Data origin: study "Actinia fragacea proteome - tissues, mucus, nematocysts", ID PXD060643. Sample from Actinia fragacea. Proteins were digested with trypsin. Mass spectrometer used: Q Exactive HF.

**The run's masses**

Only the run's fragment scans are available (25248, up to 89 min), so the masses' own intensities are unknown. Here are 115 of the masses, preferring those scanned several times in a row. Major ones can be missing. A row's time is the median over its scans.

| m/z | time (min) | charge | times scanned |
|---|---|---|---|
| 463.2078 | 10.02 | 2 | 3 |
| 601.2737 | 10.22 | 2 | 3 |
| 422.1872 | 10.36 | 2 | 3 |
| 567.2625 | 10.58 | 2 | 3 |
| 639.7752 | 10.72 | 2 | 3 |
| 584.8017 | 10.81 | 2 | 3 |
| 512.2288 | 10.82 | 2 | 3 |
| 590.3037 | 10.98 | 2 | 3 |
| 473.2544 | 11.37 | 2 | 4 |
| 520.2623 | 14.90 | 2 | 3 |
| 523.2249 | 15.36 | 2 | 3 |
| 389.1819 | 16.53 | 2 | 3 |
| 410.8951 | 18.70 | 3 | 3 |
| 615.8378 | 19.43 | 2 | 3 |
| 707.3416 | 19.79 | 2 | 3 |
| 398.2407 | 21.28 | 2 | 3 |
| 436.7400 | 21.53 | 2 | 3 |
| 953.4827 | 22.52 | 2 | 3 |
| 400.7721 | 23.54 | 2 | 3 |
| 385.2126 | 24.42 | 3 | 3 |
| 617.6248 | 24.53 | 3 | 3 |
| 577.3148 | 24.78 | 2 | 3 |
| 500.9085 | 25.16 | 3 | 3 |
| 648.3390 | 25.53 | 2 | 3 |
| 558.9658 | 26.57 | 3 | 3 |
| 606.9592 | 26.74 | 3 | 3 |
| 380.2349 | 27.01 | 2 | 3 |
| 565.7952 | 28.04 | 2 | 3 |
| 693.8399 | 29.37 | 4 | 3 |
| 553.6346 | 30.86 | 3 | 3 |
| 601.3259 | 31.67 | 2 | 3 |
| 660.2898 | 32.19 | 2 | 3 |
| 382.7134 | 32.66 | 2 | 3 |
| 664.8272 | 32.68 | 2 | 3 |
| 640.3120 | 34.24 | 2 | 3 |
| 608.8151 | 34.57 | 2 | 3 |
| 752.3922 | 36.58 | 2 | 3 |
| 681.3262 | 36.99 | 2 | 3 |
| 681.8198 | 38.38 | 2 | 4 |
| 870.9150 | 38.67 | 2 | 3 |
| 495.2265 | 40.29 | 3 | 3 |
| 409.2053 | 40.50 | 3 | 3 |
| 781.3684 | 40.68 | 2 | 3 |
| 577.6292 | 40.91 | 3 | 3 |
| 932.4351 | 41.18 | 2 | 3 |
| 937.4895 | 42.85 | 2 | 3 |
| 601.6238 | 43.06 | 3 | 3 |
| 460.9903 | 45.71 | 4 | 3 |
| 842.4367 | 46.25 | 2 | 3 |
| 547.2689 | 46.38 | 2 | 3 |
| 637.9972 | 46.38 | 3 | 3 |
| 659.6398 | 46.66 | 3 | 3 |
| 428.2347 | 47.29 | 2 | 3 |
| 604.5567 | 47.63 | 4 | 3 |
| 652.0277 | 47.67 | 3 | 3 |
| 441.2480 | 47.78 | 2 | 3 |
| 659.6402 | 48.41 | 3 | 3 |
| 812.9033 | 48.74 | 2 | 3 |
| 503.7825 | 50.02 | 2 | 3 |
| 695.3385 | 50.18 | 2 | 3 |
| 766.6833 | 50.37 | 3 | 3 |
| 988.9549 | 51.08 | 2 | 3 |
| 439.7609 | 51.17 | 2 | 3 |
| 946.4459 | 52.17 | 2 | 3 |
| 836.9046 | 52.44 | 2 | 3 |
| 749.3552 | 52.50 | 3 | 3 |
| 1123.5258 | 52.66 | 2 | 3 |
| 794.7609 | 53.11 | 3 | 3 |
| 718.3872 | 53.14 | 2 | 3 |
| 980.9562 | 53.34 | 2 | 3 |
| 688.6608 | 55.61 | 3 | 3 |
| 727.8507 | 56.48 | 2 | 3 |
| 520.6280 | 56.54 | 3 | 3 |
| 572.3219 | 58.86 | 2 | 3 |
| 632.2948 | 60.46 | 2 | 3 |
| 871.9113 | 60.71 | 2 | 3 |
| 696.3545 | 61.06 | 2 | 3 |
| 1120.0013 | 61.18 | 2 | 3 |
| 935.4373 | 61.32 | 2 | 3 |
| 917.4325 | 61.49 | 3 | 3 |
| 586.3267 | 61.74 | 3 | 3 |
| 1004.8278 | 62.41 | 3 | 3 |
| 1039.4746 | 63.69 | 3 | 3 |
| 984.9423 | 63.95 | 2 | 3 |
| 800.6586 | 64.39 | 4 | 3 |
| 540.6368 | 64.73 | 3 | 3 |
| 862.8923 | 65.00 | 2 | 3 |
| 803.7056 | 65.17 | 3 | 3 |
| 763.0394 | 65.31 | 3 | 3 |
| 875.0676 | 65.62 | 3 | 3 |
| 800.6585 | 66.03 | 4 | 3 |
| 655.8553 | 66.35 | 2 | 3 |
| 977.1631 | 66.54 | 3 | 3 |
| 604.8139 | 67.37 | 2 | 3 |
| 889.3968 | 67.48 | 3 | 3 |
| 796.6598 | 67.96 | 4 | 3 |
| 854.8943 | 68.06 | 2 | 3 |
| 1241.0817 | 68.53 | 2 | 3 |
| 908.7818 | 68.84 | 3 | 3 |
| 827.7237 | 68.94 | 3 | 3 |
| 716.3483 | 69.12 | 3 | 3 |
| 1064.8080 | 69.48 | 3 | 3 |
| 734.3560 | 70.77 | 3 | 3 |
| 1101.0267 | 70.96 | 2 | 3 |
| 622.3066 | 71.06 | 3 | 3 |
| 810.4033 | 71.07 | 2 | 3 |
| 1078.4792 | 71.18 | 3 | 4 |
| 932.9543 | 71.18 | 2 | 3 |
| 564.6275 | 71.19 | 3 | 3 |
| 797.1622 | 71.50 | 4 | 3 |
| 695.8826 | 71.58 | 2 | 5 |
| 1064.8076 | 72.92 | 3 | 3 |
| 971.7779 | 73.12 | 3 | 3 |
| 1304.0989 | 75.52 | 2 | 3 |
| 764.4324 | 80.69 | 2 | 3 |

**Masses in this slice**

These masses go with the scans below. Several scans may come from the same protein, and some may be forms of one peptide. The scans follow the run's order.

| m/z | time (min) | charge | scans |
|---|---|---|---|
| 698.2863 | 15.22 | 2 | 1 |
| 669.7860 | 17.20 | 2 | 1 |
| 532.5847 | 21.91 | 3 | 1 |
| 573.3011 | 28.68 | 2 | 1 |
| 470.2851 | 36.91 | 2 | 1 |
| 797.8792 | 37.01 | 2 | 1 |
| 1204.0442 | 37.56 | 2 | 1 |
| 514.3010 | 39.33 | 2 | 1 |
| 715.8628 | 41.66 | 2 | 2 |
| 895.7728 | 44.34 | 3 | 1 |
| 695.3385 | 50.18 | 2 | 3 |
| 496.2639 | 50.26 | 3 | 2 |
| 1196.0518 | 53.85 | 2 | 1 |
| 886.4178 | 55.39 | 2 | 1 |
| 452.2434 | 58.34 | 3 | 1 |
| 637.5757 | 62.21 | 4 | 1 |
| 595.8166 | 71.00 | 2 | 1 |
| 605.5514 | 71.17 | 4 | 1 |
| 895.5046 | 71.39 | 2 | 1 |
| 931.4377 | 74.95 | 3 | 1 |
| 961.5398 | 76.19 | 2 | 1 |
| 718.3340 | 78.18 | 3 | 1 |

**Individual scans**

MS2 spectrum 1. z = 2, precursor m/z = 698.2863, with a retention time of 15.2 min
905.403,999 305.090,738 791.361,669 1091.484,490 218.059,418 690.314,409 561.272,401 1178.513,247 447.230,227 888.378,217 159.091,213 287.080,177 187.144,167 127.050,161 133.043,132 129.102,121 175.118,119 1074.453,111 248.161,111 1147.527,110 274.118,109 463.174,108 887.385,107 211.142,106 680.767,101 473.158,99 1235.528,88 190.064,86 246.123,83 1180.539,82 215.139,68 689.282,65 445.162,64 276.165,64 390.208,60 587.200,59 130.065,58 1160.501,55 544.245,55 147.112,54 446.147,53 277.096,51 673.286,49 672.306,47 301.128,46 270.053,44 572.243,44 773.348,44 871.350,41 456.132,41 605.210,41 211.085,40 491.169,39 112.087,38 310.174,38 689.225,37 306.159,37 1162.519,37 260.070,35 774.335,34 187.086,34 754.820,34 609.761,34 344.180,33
Annotated peaks:
m/z 175.118: y1
m/z 276.165: y2
m/z 390.208: y3
m/z 447.230: y4
m/z 561.272: y5
m/z 690.314: y6
m/z 791.361: y7
m/z 905.403: y8
m/z 1091.484: y9
m/z 1178.513: y10
m/z 1235.528: y11
m/z 218.059: b2
m/z 305.090: b3
m/z 491.169: b4
m/z 605.210: b5
m/z 544.245: y5-NH3
m/z 672.306: y6-H2O
m/z 673.286: y6-NH3
m/z 773.348: y7-H2O
m/z 774.335: y7-NH3
m/z 887.385: y8-H2O
m/z 888.378: y8-NH3
m/z 1074.453: y9-NH3
m/z 1160.501: y10-H2O
m/z 609.761: y11-NH3++
m/z 287.080: b3-H2O
m/z 473.158: b4-H2O
m/z 587.200: b5-H2O
m/z 133.043: a1
m/z 190.064: a2
m/z 277.096: a3
m/z 463.174: a4
m/z 689.282: prec-H2O++
m/z 246.123: internal SW-CO
m/z 274.118: internal SW
m/z 301.128: internal WN
m/z 112.087: imm R-NH3
m/z 159.091: imm W
Possible sequences:
1. C[Carbamidomethyl]GSWNTENGNTR 99%

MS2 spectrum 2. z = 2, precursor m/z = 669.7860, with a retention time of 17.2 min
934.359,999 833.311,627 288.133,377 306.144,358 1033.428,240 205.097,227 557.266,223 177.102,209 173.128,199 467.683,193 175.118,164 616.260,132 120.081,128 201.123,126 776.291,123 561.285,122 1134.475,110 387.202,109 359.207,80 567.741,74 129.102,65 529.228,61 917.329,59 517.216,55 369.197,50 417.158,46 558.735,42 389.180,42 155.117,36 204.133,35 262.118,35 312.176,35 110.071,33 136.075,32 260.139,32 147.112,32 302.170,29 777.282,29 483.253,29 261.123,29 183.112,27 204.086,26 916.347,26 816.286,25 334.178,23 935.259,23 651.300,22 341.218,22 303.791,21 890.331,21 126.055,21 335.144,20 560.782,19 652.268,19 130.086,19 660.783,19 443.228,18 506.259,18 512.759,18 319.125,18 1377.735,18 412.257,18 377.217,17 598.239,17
Annotated peaks:
m/z 175.118: y1
m/z 312.176: y2
m/z 369.197: y3
m/z 529.228: y4
m/z 616.260: y5
m/z 776.291: y6
m/z 833.311: y7
m/z 417.158: y7++
m/z 934.359: y8
m/z 467.683: y8++
m/z 1033.428: y9
m/z 517.216: y9++
m/z 1134.475: y10
m/z 567.741: y10++
m/z 205.097: b2
m/z 306.144: b3
m/z 506.259: b5
m/z 816.286: y7-NH3
m/z 916.347: y8-H2O
m/z 917.329: y8-NH3
m/z 558.735: y10-H2O++
m/z 288.133: b3-H2O
m/z 387.202: b4-H2O
m/z 177.102: a2
m/z 660.783: prec-H2O++
m/z 173.128: internal TV-CO
m/z 183.112: internal TV-H2O
m/z 201.123: internal TV
m/z 302.170: internal TVT
m/z 110.071: imm H
m/z 120.081: imm F
Possible sequences:
1. GFTVTGC[Carbamidomethyl]SC[Carbamidomethyl]GHR 99%

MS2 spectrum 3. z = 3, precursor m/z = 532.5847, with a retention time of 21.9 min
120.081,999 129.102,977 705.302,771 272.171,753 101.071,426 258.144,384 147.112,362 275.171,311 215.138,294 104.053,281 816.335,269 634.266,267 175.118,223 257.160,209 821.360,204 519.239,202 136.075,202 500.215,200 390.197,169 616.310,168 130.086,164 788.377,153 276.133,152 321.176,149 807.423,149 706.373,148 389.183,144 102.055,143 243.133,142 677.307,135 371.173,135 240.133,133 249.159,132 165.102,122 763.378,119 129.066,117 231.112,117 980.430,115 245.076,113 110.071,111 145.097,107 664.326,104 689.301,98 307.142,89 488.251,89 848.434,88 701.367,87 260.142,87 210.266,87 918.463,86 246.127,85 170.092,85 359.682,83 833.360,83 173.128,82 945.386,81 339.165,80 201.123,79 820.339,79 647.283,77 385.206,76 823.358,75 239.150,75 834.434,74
Annotated peaks:
m/z 147.112: y1
m/z 275.171: y2
m/z 390.197: y3
m/z 519.239: y4
m/z 634.266: y5
m/z 705.302: y6
m/z 833.360: y7
m/z 980.430: y8
m/z 260.142: b2
m/z 389.183: b3
m/z 488.251: b4
m/z 616.310: b5
m/z 763.378: b6
m/z 129.102: y1-H2O
m/z 130.086: y1-NH3
m/z 257.160: y2-H2O
m/z 258.144: y2-NH3
m/z 816.335: y7-NH3
m/z 371.173: b3-H2O
m/z 245.076: internal DE
m/z 276.133: internal QF
m/z 101.071: imm Q
m/z 102.055: imm E
m/z 104.053: imm M
m/z 120.081: imm F
Possible sequences:
1. MKEVQFQADEDQK 99%

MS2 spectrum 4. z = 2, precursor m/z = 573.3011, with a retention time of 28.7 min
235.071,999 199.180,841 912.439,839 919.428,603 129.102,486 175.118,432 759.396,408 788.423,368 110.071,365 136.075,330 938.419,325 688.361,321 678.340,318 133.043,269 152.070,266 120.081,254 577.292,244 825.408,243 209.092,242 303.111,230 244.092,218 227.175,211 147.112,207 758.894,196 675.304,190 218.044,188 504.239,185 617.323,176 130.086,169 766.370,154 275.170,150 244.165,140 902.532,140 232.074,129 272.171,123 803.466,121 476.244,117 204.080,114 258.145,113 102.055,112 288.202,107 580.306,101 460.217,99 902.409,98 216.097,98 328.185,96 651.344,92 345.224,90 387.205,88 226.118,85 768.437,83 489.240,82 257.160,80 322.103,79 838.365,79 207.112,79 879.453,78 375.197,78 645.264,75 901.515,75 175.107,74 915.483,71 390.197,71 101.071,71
Annotated peaks:
m/z 147.112: y1
m/z 275.170: y2
m/z 390.197: y3
m/z 504.239: y4
m/z 617.323: y5
m/z 688.361: y6
m/z 759.396: y7
m/z 919.428: y8
m/z 460.217: y8++
m/z 227.175: b2
m/z 387.205: b3
m/z 129.102: y1-H2O
m/z 130.086: y1-NH3
m/z 257.160: y2-H2O
m/z 258.145: y2-NH3
m/z 902.409: y8-NH3
m/z 199.180: a2
m/z 303.111: internal C[Carbamidomethyl]AA
m/z 101.071: imm Q
m/z 133.043: imm C(cam)
Possible sequences:
1. IIC[Carbamidomethyl]AALNDQK 99%

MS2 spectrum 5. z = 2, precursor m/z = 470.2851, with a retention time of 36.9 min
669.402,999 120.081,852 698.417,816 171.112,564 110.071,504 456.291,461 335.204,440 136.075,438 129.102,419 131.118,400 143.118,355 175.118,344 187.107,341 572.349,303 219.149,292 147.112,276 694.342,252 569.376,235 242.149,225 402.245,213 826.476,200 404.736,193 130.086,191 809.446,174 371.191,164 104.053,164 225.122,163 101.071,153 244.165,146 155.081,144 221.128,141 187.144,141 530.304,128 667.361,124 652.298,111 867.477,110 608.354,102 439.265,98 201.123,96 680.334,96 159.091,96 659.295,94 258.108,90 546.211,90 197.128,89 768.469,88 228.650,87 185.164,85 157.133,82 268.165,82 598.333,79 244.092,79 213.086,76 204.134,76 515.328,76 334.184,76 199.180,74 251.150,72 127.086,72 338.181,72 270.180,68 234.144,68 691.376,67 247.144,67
Annotated peaks:
m/z 175.118: y1
m/z 456.291: y4
m/z 228.650: y4++
m/z 569.376: y5
m/z 698.417: y6
m/z 826.476: y7
m/z 242.149: b2
m/z 371.191: b3
m/z 439.265: y4-NH3
m/z 809.446: y7-NH3
m/z 404.736: y7-H2O++
m/z 225.122: b2-NH3
m/z 101.071: imm Q
Possible sequences:
1. IQELPLAR 99%

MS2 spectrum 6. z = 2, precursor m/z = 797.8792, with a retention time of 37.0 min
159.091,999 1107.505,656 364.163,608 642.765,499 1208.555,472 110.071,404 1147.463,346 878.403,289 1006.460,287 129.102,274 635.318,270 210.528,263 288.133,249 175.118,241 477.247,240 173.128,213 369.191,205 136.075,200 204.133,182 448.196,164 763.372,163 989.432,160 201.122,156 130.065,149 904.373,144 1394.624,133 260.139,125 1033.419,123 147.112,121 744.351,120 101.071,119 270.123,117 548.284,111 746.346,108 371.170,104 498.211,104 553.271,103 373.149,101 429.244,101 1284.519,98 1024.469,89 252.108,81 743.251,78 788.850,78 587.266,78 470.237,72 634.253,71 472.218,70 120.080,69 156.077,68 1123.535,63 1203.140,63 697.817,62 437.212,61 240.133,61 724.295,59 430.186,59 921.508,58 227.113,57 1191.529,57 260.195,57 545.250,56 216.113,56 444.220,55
Annotated peaks:
m/z 147.112: y1
m/z 204.133: y2
m/z 364.163: y3
m/z 477.247: y4
m/z 548.284: y5
m/z 635.318: y6
m/z 763.372: y7
m/z 878.403: y8
m/z 1006.460: y9
m/z 1107.505: y10
m/z 1208.555: y11
m/z 1394.624: y12
m/z 697.817: y12++
m/z 201.122: b2
m/z 129.102: y1-H2O
m/z 746.346: y7-NH3
m/z 989.432: y9-NH3
m/z 545.250: y10-H2O++
m/z 1191.529: y11-NH3
m/z 369.191: b3-H2O
m/z 470.237: b4-H2O
m/z 173.128: a2
m/z 260.139: internal TW-CO
m/z 270.123: internal TW-H2O
m/z 288.133: internal TW
m/z 101.071: imm Q
m/z 159.091: imm W
Possible sequences:
1. VTWTTQDQSAIC[Carbamidomethyl]GK 99%

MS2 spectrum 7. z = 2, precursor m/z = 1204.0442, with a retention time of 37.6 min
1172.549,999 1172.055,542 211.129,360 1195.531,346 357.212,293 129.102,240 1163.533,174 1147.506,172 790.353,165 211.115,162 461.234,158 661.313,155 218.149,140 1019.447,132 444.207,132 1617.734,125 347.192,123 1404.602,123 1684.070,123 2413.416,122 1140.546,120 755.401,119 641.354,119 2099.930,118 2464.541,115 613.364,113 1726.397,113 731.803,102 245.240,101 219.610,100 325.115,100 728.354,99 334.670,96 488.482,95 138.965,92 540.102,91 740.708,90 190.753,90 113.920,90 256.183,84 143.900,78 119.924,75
Annotated peaks:
m/z 218.149: y2
m/z 347.192: y3
m/z 461.234: y4
m/z 661.313: y6
m/z 790.353: y7
m/z 1147.506: y10
m/z 1404.602: y12
m/z 357.212: b3
m/z 641.354: b6
m/z 755.401: b7
m/z 1617.734: b14
m/z 129.102: y1-H2O
m/z 444.207: y4-NH3
m/z 613.364: a6
m/z 1195.531: prec-NH3++
Possible sequences:
1. KLDGQVNTM[Oxidation]QEELDEAENEAK 90%

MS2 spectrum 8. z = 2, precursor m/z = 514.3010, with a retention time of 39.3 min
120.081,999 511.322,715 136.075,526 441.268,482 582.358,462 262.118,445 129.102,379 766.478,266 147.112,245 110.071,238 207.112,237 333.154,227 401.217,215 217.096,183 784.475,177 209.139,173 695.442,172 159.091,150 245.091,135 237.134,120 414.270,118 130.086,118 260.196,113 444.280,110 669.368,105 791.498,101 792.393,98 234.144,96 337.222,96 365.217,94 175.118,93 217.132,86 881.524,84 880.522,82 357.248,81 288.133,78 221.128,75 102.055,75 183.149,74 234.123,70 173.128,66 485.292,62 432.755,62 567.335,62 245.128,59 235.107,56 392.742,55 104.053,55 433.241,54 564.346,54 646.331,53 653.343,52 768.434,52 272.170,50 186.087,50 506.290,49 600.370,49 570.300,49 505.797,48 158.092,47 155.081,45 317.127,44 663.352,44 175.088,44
Annotated peaks:
m/z 147.112: y1
m/z 260.196: y2
m/z 357.248: y3
m/z 414.270: y4
m/z 511.322: y5
m/z 582.358: y6
m/z 695.442: y7
m/z 766.478: y8
m/z 880.522: y9
m/z 262.118: b2
m/z 333.154: b3
m/z 129.102: y1-H2O
m/z 130.086: y1-NH3
m/z 245.091: b2-NH3
m/z 653.343: b7-H2O
m/z 234.123: a2
m/z 155.081: internal PG
m/z 158.092: internal NA-CO
m/z 186.087: internal NA
m/z 365.217: internal PGPI
m/z 120.081: imm F
m/z 881.524: y9 isotope
Possible sequences:
1. FNAIAPGPIK 99%

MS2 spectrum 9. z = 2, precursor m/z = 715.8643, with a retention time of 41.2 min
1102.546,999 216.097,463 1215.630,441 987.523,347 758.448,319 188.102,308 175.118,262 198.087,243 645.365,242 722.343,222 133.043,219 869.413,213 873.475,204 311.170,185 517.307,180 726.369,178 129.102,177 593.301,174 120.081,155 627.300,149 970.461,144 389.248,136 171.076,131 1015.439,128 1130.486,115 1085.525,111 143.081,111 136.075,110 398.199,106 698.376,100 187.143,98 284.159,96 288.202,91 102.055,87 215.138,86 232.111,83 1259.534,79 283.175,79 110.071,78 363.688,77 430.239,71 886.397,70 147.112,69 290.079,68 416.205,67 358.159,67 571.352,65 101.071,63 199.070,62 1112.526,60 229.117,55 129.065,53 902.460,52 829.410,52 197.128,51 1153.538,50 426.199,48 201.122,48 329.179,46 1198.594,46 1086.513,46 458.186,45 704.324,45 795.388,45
Annotated peaks:
m/z 175.118: y1
m/z 288.202: y2
m/z 389.248: y3
m/z 517.307: y4
m/z 645.365: y5
m/z 758.448: y6
m/z 873.475: y7
m/z 987.523: y8
m/z 1102.546: y9
m/z 1215.630: y10
m/z 216.097: b2
m/z 329.179: b3
m/z 1085.525: y9-NH3
m/z 1198.594: y10-NH3
m/z 198.087: b2-H2O
m/z 199.070: b2-NH3
m/z 311.170: b3-H2O
m/z 426.199: b4-H2O
m/z 188.102: a2
m/z 187.143: internal TI-CO
m/z 197.128: internal TI-H2O
m/z 201.122: internal ID-CO
m/z 215.138: internal TI
m/z 229.117: internal ID
m/z 458.186: internal IDND
m/z 101.071: imm Q
Possible sequences:
1. NTIDNDLQQTIR 99%

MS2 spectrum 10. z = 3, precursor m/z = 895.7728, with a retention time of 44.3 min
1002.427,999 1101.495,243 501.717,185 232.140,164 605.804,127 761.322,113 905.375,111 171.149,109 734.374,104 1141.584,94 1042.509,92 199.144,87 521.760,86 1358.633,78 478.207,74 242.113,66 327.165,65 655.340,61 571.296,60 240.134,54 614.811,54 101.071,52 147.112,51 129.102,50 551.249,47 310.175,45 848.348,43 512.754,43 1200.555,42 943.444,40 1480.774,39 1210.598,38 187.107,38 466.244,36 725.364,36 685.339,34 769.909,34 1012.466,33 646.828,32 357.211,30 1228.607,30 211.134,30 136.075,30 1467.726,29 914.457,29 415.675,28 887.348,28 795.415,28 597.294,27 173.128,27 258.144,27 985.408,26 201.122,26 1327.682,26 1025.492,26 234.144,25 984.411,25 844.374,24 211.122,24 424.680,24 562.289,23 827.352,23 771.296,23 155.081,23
Annotated peaks:
m/z 232.140: y2
m/z 478.207: y4
m/z 761.322: y7
m/z 848.348: y8
m/z 424.680: y8++
m/z 905.375: y9
m/z 1002.427: y10
m/z 501.717: y10++
m/z 1101.495: y11
m/z 551.249: y11++
m/z 1200.555: y12
m/z 1358.633: y14
m/z 199.144: b2
m/z 914.457: b9
m/z 1042.509: b10
m/z 521.760: b10++
m/z 1141.584: b11
m/z 571.296: b11++
m/z 1228.607: b12
m/z 614.811: b12++
m/z 1327.682: b13
m/z 415.675: y8-H2O++
m/z 984.411: y10-H2O
m/z 985.408: y10-NH3
m/z 1025.492: b10-NH3
m/z 512.754: b10-H2O++
m/z 562.289: b11-H2O++
m/z 1210.598: b12-H2O
m/z 605.804: b12-H2O++
m/z 655.340: b13-H2O++
m/z 1467.726: b15-H2O
m/z 734.374: b15-H2O++
m/z 171.149: a2
m/z 155.081: internal PG
m/z 173.128: internal TV-CO
m/z 187.107: internal VS
m/z 201.122: internal TV
m/z 240.134: internal KE-H2O
m/z 242.113: internal PGS
m/z 258.144: internal KE
m/z 357.211: internal VGTV
m/z 101.071: imm Q
Possible sequences:
1. VVGGKEENTQVSVGTVVPGSPADMDGR 99%

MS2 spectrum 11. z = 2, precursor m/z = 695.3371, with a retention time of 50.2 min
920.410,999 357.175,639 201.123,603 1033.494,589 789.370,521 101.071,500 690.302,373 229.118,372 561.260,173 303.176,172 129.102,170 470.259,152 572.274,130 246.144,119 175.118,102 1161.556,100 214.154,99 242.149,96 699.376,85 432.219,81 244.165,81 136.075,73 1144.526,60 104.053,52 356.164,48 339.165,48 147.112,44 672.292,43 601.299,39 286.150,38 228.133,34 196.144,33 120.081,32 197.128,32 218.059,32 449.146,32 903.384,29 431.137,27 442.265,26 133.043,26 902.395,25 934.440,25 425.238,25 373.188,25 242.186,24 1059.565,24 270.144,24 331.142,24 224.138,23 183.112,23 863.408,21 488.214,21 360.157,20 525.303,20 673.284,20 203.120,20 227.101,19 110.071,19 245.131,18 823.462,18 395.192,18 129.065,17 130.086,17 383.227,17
Annotated peaks: nothing assigned
Possible sequences: no peptide assigned

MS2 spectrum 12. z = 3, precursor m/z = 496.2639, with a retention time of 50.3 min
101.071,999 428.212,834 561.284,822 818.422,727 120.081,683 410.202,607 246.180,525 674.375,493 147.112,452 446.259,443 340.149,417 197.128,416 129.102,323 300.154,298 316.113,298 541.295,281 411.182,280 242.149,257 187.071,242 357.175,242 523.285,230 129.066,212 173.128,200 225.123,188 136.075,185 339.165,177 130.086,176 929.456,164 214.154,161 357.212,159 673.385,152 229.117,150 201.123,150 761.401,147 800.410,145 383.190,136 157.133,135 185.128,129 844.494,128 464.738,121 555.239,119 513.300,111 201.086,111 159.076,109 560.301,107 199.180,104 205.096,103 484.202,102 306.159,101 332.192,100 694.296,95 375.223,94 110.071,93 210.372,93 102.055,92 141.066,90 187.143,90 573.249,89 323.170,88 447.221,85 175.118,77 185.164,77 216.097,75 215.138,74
Annotated peaks:
m/z 147.112: y1
m/z 246.180: y2
m/z 375.223: y3
m/z 446.259: y4
m/z 561.284: y5
m/z 674.375: y6
m/z 761.401: y7
m/z 818.422: y8
m/z 242.149: b2
m/z 357.175: b3
m/z 428.212: b4
m/z 541.295: b5
m/z 129.102: y1-H2O
m/z 130.086: y1-NH3
m/z 357.212: y3-H2O
m/z 800.410: y8-H2O
m/z 929.456: y9-NH3
m/z 464.738: y9-H2O++
m/z 225.123: b2-NH3
m/z 339.165: b3-H2O
m/z 340.149: b3-NH3
m/z 410.202: b4-H2O
m/z 411.182: b4-NH3
m/z 523.285: b5-H2O
m/z 101.071: a1
m/z 214.154: a2
m/z 513.300: a5
m/z 157.133: internal AL-CO
m/z 159.076: internal DA-CO
m/z 173.128: internal SL-CO
m/z 185.128: internal AL
m/z 187.071: internal DA
m/z 201.086: internal AE
m/z 201.123: internal SL
m/z 229.117: internal LD
m/z 300.154: internal LDA
m/z 316.113: internal DAE
m/z 102.055: imm E
Possible sequences:
1. QLDALQGSLDAEVK 99%

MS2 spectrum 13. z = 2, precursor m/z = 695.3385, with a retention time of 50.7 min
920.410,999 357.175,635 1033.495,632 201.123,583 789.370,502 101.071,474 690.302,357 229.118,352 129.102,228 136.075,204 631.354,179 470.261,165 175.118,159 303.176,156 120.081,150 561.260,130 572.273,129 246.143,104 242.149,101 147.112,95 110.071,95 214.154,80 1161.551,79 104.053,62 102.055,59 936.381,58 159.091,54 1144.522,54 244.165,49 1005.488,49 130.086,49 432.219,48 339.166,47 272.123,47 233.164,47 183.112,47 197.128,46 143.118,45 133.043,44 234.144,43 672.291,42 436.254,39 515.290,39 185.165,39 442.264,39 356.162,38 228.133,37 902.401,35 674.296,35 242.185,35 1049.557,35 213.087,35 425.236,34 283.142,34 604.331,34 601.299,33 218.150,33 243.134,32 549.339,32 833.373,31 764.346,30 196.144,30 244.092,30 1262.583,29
Annotated peaks: nothing assigned
Possible sequences: none found

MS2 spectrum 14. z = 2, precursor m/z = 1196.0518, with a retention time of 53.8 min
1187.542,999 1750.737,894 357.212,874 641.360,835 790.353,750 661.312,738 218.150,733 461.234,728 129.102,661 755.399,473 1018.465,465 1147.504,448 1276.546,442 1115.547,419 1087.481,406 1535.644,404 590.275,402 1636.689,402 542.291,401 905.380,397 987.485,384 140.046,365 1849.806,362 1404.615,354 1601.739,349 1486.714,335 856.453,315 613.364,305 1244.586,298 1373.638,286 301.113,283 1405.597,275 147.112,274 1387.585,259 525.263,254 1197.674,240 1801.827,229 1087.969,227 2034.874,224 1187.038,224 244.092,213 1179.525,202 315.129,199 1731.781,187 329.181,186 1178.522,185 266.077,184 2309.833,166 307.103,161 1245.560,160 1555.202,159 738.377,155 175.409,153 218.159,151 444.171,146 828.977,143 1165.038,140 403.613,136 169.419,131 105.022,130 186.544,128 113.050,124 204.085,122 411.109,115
Compared with scan 7, the neutral mass is about 15.98 Da lighter. Recurring here: that scan's b6, b7, y2, y4, y6, y7, y10 and y12. Shifted by that mass: that scan's b14 to 1601.739.
Annotated peaks:
m/z 147.112: y1
m/z 218.150: y2
m/z 461.234: y4
m/z 590.275: y5
m/z 661.312: y6
m/z 790.353: y7
m/z 905.380: y8
m/z 1018.465: y9
m/z 1147.504: y10
m/z 1276.546: y11
m/z 1404.615: y12
m/z 1535.644: y13
m/z 1636.689: y14
m/z 1750.737: y15
m/z 1849.806: y16
m/z 2034.874: y18
m/z 357.212: b3
m/z 542.291: b5
m/z 641.360: b6
m/z 755.399: b7
m/z 856.453: b8
m/z 987.485: b9
m/z 1115.547: b10
m/z 1244.586: b11
m/z 1373.638: b12
m/z 1486.714: b13
m/z 1601.739: b14
m/z 1801.827: b16
m/z 1087.481: b19++
m/z 129.102: y1-H2O
m/z 329.181: y3-H2O
m/z 1387.585: y12-NH3
m/z 525.263: b5-NH3
m/z 738.377: b7-NH3
m/z 613.364: a6
m/z 1187.038: prec-H2O++
m/z 1187.542: prec-NH3++
m/z 244.092: internal EN
m/z 301.113: internal DGQ
m/z 315.129: internal AEN
m/z 444.171: internal EAEN
Possible sequences:
1. KLDGQVNTMQEELDEAENEAK 99%

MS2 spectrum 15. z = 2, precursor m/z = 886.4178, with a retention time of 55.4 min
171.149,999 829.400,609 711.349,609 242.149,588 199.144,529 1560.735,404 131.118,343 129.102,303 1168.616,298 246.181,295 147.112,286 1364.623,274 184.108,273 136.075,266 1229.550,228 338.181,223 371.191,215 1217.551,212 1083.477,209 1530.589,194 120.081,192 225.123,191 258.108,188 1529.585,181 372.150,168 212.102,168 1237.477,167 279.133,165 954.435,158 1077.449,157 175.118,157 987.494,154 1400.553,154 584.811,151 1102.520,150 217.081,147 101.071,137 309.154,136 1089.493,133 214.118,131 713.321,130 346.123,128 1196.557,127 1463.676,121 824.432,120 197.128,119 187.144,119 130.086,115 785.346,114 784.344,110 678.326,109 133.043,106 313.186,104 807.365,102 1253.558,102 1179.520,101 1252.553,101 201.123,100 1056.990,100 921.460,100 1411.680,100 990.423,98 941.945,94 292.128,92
Annotated peaks:
m/z 175.118: y1
m/z 711.349: y7
m/z 824.432: y8
m/z 987.494: y9
m/z 1102.520: y10
m/z 1217.551: y11
m/z 1364.623: y12
m/z 1463.676: y13
m/z 1560.735: y14
m/z 829.400: y15++
m/z 212.102: b2
m/z 309.154: b3
m/z 785.346: b7
m/z 292.128: b3-NH3
m/z 184.108: a2
m/z 120.081: imm F
m/z 136.075: imm Y
Possible sequences:
1. NPPVFDDYLPNGGPNR 90%

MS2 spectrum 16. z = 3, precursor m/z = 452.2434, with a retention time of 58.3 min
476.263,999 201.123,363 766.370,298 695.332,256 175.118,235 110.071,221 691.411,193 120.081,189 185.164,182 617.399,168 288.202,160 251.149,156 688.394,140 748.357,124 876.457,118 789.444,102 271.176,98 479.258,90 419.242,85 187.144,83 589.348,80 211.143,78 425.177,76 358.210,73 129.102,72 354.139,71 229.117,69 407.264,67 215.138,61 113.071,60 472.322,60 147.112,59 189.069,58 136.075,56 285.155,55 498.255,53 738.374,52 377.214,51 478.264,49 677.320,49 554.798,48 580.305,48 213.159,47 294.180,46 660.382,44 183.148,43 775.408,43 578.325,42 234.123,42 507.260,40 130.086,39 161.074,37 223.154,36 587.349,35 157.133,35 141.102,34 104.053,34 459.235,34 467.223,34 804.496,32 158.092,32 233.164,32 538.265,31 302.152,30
Annotated peaks:
m/z 175.118: y1
m/z 288.202: y2
m/z 419.242: y3
m/z 476.263: y4
m/z 589.348: y5
m/z 660.382: y6
m/z 775.408: y7
m/z 876.457: y8
m/z 507.260: y9++
m/z 229.117: b2
m/z 479.258: b4
m/z 580.305: b5
m/z 695.332: b6
m/z 766.370: b7
m/z 158.092: y1-NH3
m/z 271.176: y2-NH3
m/z 459.235: y4-NH3
m/z 498.255: y9-H2O++
m/z 554.798: y10-H2O++
m/z 677.320: b6-H2O
m/z 748.357: b7-H2O
m/z 201.123: a2
m/z 738.374: a7
m/z 161.074: internal GM-CO
m/z 189.069: internal GM
m/z 223.154: internal LH-CO
m/z 251.149: internal LH
m/z 302.152: internal IGM
m/z 354.139: internal HTD
m/z 425.177: internal HTDA
m/z 467.223: internal LHTD
m/z 104.053: imm M
m/z 110.071: imm H
Possible sequences:
1. DLLHTDAIGMIR 99%

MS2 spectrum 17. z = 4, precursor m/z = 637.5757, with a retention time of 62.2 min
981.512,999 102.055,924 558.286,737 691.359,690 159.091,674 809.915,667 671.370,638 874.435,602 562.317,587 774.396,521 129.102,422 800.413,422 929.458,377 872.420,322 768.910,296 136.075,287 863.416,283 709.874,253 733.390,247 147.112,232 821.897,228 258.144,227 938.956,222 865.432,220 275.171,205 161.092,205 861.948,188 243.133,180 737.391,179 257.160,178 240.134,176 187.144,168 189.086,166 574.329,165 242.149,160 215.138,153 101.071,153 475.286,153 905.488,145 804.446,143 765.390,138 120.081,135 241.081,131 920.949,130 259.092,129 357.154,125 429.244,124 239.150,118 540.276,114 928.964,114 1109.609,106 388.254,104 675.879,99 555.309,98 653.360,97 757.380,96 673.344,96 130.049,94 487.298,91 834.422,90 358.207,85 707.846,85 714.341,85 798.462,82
Annotated peaks:
m/z 147.112: y1
m/z 275.171: y2
m/z 388.254: y3
m/z 475.286: y4
m/z 562.317: y5
m/z 691.359: y6
m/z 804.446: y7
m/z 905.488: y8
m/z 709.874: y12++
m/z 774.396: y13++
m/z 809.915: y14++
m/z 540.276: y14+++
m/z 874.435: y15++
m/z 938.956: y16++
m/z 358.207: b3
m/z 429.244: b4
m/z 558.286: b5
m/z 671.370: b6
m/z 800.413: b7
m/z 929.458: b8
m/z 707.846: b12++
m/z 757.380: b13++
m/z 821.897: b14++
m/z 872.420: b15++
m/z 928.964: b16++
m/z 129.102: y1-H2O
m/z 257.160: y2-H2O
m/z 258.144: y2-NH3
m/z 673.344: y6-H2O
m/z 765.390: y13-H2O++
m/z 865.432: y15-H2O++
m/z 653.360: b6-H2O
m/z 863.416: b15-H2O++
m/z 187.144: internal TL-CO
m/z 215.138: internal TL
m/z 241.081: internal EE-H2O
m/z 242.149: internal LQ
m/z 243.133: internal EL
m/z 259.092: internal EE
m/z 101.071: imm Q
m/z 102.055: imm E
Possible sequences:
1. K[Methyl]SQAELEEAEERVETLESSLQK 55%
2. KSQAE[Methyl]LEEAEERVETLESSLQK 20%
Positional isomers that this scan does not fully resolve.

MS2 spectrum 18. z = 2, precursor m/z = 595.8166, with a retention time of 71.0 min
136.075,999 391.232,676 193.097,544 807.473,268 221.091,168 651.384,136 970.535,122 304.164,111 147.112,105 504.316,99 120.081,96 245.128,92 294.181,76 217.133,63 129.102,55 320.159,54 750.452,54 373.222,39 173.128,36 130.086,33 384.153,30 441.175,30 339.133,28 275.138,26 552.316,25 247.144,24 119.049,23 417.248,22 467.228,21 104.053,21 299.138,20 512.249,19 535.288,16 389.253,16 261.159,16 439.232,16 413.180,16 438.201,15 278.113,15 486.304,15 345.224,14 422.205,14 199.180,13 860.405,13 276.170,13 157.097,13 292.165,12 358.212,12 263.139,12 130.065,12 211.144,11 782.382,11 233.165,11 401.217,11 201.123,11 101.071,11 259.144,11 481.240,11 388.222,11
Annotated peaks:
m/z 147.112: y1
m/z 294.181: y2
m/z 391.232: y3
m/z 504.316: y4
m/z 651.384: y5
m/z 750.452: y6
m/z 807.473: y7
m/z 970.535: y8
m/z 221.091: b2
m/z 384.153: b3
m/z 441.175: b4
m/z 129.102: y1-H2O
m/z 130.086: y1-NH3
m/z 276.170: y2-H2O
m/z 373.222: y3-H2O
m/z 486.304: y4-H2O
m/z 782.382: b7-H2O
m/z 193.097: a2
m/z 413.180: a4
m/z 157.097: internal GV
m/z 211.144: internal LP
m/z 217.133: internal PF-CO
m/z 233.165: internal FL-CO
m/z 245.128: internal PF
m/z 247.144: internal VF
m/z 261.159: internal FL
m/z 304.164: internal GVF
m/z 320.159: internal YGV
m/z 358.212: internal FLP
m/z 417.248: internal GVFL
m/z 467.228: internal YGVF
m/z 120.081: imm F
m/z 136.075: imm Y
Possible sequences:
1. GYYGVFLPFK 99%

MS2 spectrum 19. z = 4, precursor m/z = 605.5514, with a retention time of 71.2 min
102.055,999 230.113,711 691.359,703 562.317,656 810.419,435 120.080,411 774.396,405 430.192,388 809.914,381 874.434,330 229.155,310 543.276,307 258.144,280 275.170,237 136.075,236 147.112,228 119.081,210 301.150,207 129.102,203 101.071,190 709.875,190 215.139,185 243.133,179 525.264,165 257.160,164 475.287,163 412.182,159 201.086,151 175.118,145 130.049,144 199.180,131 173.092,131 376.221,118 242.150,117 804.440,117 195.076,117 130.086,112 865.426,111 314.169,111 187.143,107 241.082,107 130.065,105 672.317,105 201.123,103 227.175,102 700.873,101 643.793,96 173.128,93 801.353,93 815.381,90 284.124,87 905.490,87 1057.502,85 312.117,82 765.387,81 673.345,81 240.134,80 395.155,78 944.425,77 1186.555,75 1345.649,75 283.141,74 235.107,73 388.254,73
Annotated peaks: nothing assigned
Possible sequences: no confident match

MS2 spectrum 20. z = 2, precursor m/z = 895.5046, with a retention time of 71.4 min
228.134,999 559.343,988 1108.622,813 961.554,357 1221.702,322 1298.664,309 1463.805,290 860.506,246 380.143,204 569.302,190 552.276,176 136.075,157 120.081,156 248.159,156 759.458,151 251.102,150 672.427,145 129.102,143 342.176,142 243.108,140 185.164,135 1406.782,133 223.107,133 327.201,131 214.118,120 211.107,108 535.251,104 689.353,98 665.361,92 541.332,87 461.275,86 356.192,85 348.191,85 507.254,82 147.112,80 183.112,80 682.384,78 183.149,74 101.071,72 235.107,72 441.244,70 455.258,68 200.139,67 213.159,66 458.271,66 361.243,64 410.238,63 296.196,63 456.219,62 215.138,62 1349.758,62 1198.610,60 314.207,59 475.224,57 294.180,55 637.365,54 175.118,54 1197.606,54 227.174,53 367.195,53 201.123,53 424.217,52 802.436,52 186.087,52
Annotated peaks:
m/z 147.112: y1
m/z 248.159: y2
m/z 361.243: y3
m/z 559.343: y5
m/z 672.427: y6
m/z 759.458: y7
m/z 860.506: y8
m/z 961.554: y9
m/z 1108.622: y10
m/z 1221.702: y11
m/z 1349.758: y12
m/z 1406.782: y13
m/z 1463.805: y14
m/z 228.134: b2
m/z 327.201: b3
m/z 441.244: b5
m/z 569.302: b6
m/z 682.384: b7
m/z 129.102: y1-H2O
m/z 541.332: y5-H2O
m/z 211.107: b2-NH3
m/z 367.195: b4-NH3
m/z 424.217: b5-NH3
m/z 552.276: b6-NH3
m/z 665.361: b7-NH3
m/z 200.139: a2
m/z 183.112: internal SL-H2O
m/z 186.087: internal GQ
m/z 201.123: internal SL
m/z 214.118: internal NV
m/z 215.138: internal TL
m/z 243.108: internal GGQ
m/z 342.176: internal VGGQ
m/z 356.192: internal GGQI
m/z 101.071: imm Q
m/z 120.081: imm F
Possible sequences:
1. LNVGGQIFTTSLPTLTK 99%

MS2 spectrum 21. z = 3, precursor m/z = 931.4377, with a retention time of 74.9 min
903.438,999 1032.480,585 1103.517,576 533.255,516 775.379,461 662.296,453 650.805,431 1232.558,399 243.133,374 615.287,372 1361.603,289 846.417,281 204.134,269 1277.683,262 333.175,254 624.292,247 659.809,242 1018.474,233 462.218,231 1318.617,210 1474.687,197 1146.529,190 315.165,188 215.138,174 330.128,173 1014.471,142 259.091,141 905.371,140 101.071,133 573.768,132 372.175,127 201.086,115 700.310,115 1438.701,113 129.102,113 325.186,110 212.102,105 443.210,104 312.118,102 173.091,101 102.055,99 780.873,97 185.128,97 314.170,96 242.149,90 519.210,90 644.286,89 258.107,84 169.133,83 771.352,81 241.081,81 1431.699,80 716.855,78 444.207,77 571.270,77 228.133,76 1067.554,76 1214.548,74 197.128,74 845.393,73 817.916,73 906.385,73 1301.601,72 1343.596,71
Annotated peaks:
m/z 204.134: y2
m/z 333.175: y3
m/z 462.218: y4
m/z 533.255: y5
m/z 662.296: y6
m/z 775.379: y7
m/z 846.417: y8
m/z 903.438: y9
m/z 1032.480: y10
m/z 1103.517: y11
m/z 1232.558: y12
m/z 1361.603: y13
m/z 1474.687: y14
m/z 243.133: b2
m/z 519.210: b4
m/z 1018.474: b8
m/z 1146.529: b9
m/z 573.768: b9++
m/z 624.292: b10++
m/z 1318.617: b11
m/z 659.809: b11++
m/z 1431.699: b12
m/z 780.873: b13++
m/z 845.393: b14++
m/z 129.102: y1-H2O
m/z 315.165: y3-H2O
m/z 444.207: y4-H2O
m/z 644.286: y6-H2O
m/z 1014.471: y10-H2O
m/z 1214.548: y12-H2O
m/z 1343.596: y13-H2O
m/z 615.287: b10-H2O++
m/z 650.805: b11-H2O++
m/z 215.138: a2
m/z 173.091: internal TA
m/z 185.128: internal AL
m/z 201.086: internal EA
m/z 241.081: internal EE-H2O
m/z 242.149: internal LQ
m/z 258.107: internal AEG
m/z 259.091: internal EE
m/z 312.118: internal EEA-H2O
m/z 314.170: internal ALE
m/z 330.128: internal EEA
m/z 372.175: internal EEL
m/z 443.210: internal ALEE
m/z 101.071: imm Q
m/z 102.055: imm E
Possible sequences:
1. LEM[Oxidation]EKEELQTALEEAEGALEAEEGK 98%

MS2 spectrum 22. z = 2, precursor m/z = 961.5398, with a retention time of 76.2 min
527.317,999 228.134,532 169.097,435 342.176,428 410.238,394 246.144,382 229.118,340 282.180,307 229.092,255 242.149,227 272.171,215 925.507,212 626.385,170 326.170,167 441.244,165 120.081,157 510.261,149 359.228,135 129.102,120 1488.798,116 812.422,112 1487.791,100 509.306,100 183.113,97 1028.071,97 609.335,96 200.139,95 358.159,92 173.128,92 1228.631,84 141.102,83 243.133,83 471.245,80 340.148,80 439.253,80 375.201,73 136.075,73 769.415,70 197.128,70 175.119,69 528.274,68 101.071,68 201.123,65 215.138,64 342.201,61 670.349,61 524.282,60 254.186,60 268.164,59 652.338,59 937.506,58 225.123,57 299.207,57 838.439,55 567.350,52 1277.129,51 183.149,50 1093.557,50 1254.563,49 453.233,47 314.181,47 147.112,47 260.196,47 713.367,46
Annotated peaks:
m/z 246.144: y2
m/z 359.228: y3
m/z 527.317: y5
m/z 626.385: y6
m/z 229.092: b2
m/z 342.176: b3
m/z 441.244: b4
m/z 528.274: b5
m/z 812.422: b8
m/z 228.134: y2-H2O
m/z 229.118: y2-NH3
m/z 342.201: y3-NH3
m/z 510.261: b5-H2O
m/z 609.335: b6-H2O
m/z 1093.557: b11-NH3
m/z 314.181: a3
m/z 242.149: internal AGL
m/z 268.164: internal VPA
m/z 282.180: internal PAI
m/z 410.238: internal PAIQ
m/z 101.071: imm Q
Possible sequences:
1. NNLVSVNAGLQSVVPAIQV 98%

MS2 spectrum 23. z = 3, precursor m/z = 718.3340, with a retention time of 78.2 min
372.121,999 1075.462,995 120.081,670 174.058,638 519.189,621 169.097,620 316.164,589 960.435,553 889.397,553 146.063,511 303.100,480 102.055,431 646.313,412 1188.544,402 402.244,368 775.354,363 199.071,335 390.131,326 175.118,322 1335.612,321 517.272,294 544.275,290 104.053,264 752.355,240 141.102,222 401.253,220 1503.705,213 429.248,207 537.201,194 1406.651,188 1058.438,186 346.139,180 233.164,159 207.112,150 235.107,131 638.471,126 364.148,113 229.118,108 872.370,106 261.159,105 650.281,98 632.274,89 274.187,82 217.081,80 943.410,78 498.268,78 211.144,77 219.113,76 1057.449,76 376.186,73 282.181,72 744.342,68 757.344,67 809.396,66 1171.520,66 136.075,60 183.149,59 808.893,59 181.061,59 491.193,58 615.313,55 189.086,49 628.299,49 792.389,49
Annotated peaks:
m/z 175.118: y1
m/z 274.187: y2
m/z 402.244: y3
m/z 517.272: y4
m/z 646.313: y5
m/z 775.354: y6
m/z 889.397: y7
m/z 960.435: y8
m/z 1075.462: y9
m/z 1188.544: y10
m/z 1335.612: y11
m/z 1406.651: y12
m/z 1503.705: y13
m/z 752.355: y13++
m/z 808.893: y14++
m/z 174.058: b1
m/z 303.100: b2
m/z 390.131: b3
m/z 537.201: b4
m/z 650.281: b5
m/z 628.299: y5-H2O
m/z 757.344: y6-H2O
m/z 872.370: y7-NH3
m/z 943.410: y8-NH3
m/z 1057.449: y9-H2O
m/z 1058.438: y9-NH3
m/z 1171.520: y10-NH3
m/z 372.121: b3-H2O
m/z 519.189: b4-H2O
m/z 632.274: b5-H2O
m/z 146.063: a1
m/z 141.102: internal PA-CO
m/z 169.097: internal PA
m/z 183.149: internal LP-CO
m/z 189.086: internal ES-CO
m/z 199.071: internal ES-H2O
m/z 207.112: internal SF-CO
m/z 211.144: internal LP
m/z 217.081: internal ES
m/z 219.113: internal AF
m/z 229.118: internal ID
m/z 233.164: internal FL-CO
m/z 235.107: internal SF
m/z 261.159: internal FL
m/z 282.181: internal LPA
m/z 316.164: internal PAF
m/z 346.139: internal ESF-H2O
m/z 364.148: internal ESF
m/z 376.186: internal FID
m/z 429.248: internal FLPA
m/z 544.275: internal PAFID
m/z 615.313: internal PAFIDA
m/z 102.055: imm E
m/z 104.053: imm M
m/z 120.081: imm F
m/z 809.396: y14++ isotope
Possible sequences:
1. [Acetyl]-MESFLPAFIDANEEDQVR 99%

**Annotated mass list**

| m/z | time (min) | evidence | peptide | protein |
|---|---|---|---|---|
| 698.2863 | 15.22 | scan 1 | C[Carbamidomethyl]GSWNTENGNTR | Collagen alpha-1(XIII) chain-like (A0A6P8IWS6) |
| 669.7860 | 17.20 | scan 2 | GFTVTGC[Carbamidomethyl]SC[Carbamidomethyl]GHR | Collagen alpha-1(XIII) chain-like (A0A6P8IWS6) |
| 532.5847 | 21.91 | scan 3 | MKEVQFQADEDQK | Myosin heavy chain, striated muscle-like isoform X1 (A0A6P8IE54) |
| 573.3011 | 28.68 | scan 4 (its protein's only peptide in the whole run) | IIC[Carbamidomethyl]AALNDQK | Methyltransferase-like protein 27 (A0A6P8IHB2) (rests on one peptide) |
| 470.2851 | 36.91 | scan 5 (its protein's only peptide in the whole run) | IQELPLAR | Nuclear transcription factor Y subunit gamma (A0A6P8HB86) (rests on one peptide) |
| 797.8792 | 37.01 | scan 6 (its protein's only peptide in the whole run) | VTWTTQDQSAIC[Carbamidomethyl]GK | Sodium/calcium exchanger 3-like (A0A6P8H4W5) (rests on one peptide) |
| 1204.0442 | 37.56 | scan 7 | KLDGQVNTM[Oxidation]QEELDEAENEAK | Myosin heavy chain, striated muscle-like isoform X1 (A0A6P8IE54) |
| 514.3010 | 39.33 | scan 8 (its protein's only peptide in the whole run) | FNAIAPGPIK | 2,4-dienoyl-CoA reductase, mitochondrial-like (A0A6P8IB98) (rests on one peptide) |
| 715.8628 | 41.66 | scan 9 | NTIDNDLQQTIR | Membrane-associated guanylate kinase, WW and PDZ domain-containing protein 3-like (A0A6P8HTZ1) |
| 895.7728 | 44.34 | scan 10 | VVGGKEENTQVSVGTVVPGSPADMDGR | Membrane-associated guanylate kinase, WW and PDZ domain-containing protein 3-like (A0A6P8HTZ1) |
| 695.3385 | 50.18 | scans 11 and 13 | unlabelled | - |
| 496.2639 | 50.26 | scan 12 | QLDALQGSLDAEVK | Myosin heavy chain, striated muscle-like isoform X1 (A0A6P8IE54) |
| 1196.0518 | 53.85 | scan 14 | KLDGQVNTMQEELDEAENEAK | Myosin heavy chain, striated muscle-like isoform X1 (A0A6P8IE54) |
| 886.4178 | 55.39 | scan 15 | NPPVFDDYLPNGGPNR | Membrane-associated guanylate kinase, WW and PDZ domain-containing protein 3-like (A0A6P8HTZ1) |
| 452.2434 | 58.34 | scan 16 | DLLHTDAIGMIR | Membrane-associated guanylate kinase, WW and PDZ domain-containing protein 3-like (A0A6P8HTZ1) |
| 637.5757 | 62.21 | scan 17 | K[Methyl]SQAELEEAEERVETLESSLQK (uncertain) | Myosin heavy chain, striated muscle-like isoform X1 (A0A6P8IE54), if the peptide is right |
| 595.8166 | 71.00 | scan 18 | GYYGVFLPFK | Collagen alpha-1(XIII) chain-like (A0A6P8IWS6) |
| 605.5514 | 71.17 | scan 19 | unlabelled | - |
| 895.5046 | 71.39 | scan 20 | LNVGGQIFTTSLPTLTK | Uncharacterized protein LOC116288713 (A0A6P8H7G0) |
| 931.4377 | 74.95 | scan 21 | LEM[Oxidation]EKEELQTALEEAEGALEAEEGK | Myosin heavy chain, striated muscle-like isoform X1 (A0A6P8IE54) |
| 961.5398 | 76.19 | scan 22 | NNLVSVNAGLQSVVPAIQV | Eukaryotic translation initiation factor 3 subunit M (A0A6P8IRN8) |
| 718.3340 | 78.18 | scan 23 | [Acetyl]-MESFLPAFIDANEEDQVR | Eukaryotic translation initiation factor 3 subunit M (A0A6P8IRN8) |

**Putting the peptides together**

- Scans 1, 2 and 18: 3 peptides of Collagen alpha-1(XIII) chain-like (LOC116304835, A0A6P8IWS6, Actinia tenebrosa). These scans cover residues 95-104 and 213-236 of its 252 residues.
- Scans 3, 7, 12, 14 and 21: 4 peptides of Myosin heavy chain, striated muscle-like isoform X1 (LOC116299520, A0A6P8IE54, Actinia tenebrosa). These scans cover residues 1523-1547, 1583-1596, 1719-1739 and 1837-1849 of its 1948 residues. Scan 17 may belong here too.
- Scans 9, 10, 15 and 16: 4 peptides of Membrane-associated guanylate kinase, WW and PDZ domain-containing protein 3-like (LOC116295259, A0A6P8HTZ1, Actinia tenebrosa). These scans cover residues 129-140, 769-795, 1418-1429 and 1444-1459 of its 1484 residues.
- Scans 22 and 23: 2 peptides of Eukaryotic translation initiation factor 3 subunit M (LOC116304035, A0A6P8IRN8, Actinia tenebrosa). These scans cover residues 1-18 and 360-378 of its 378 residues.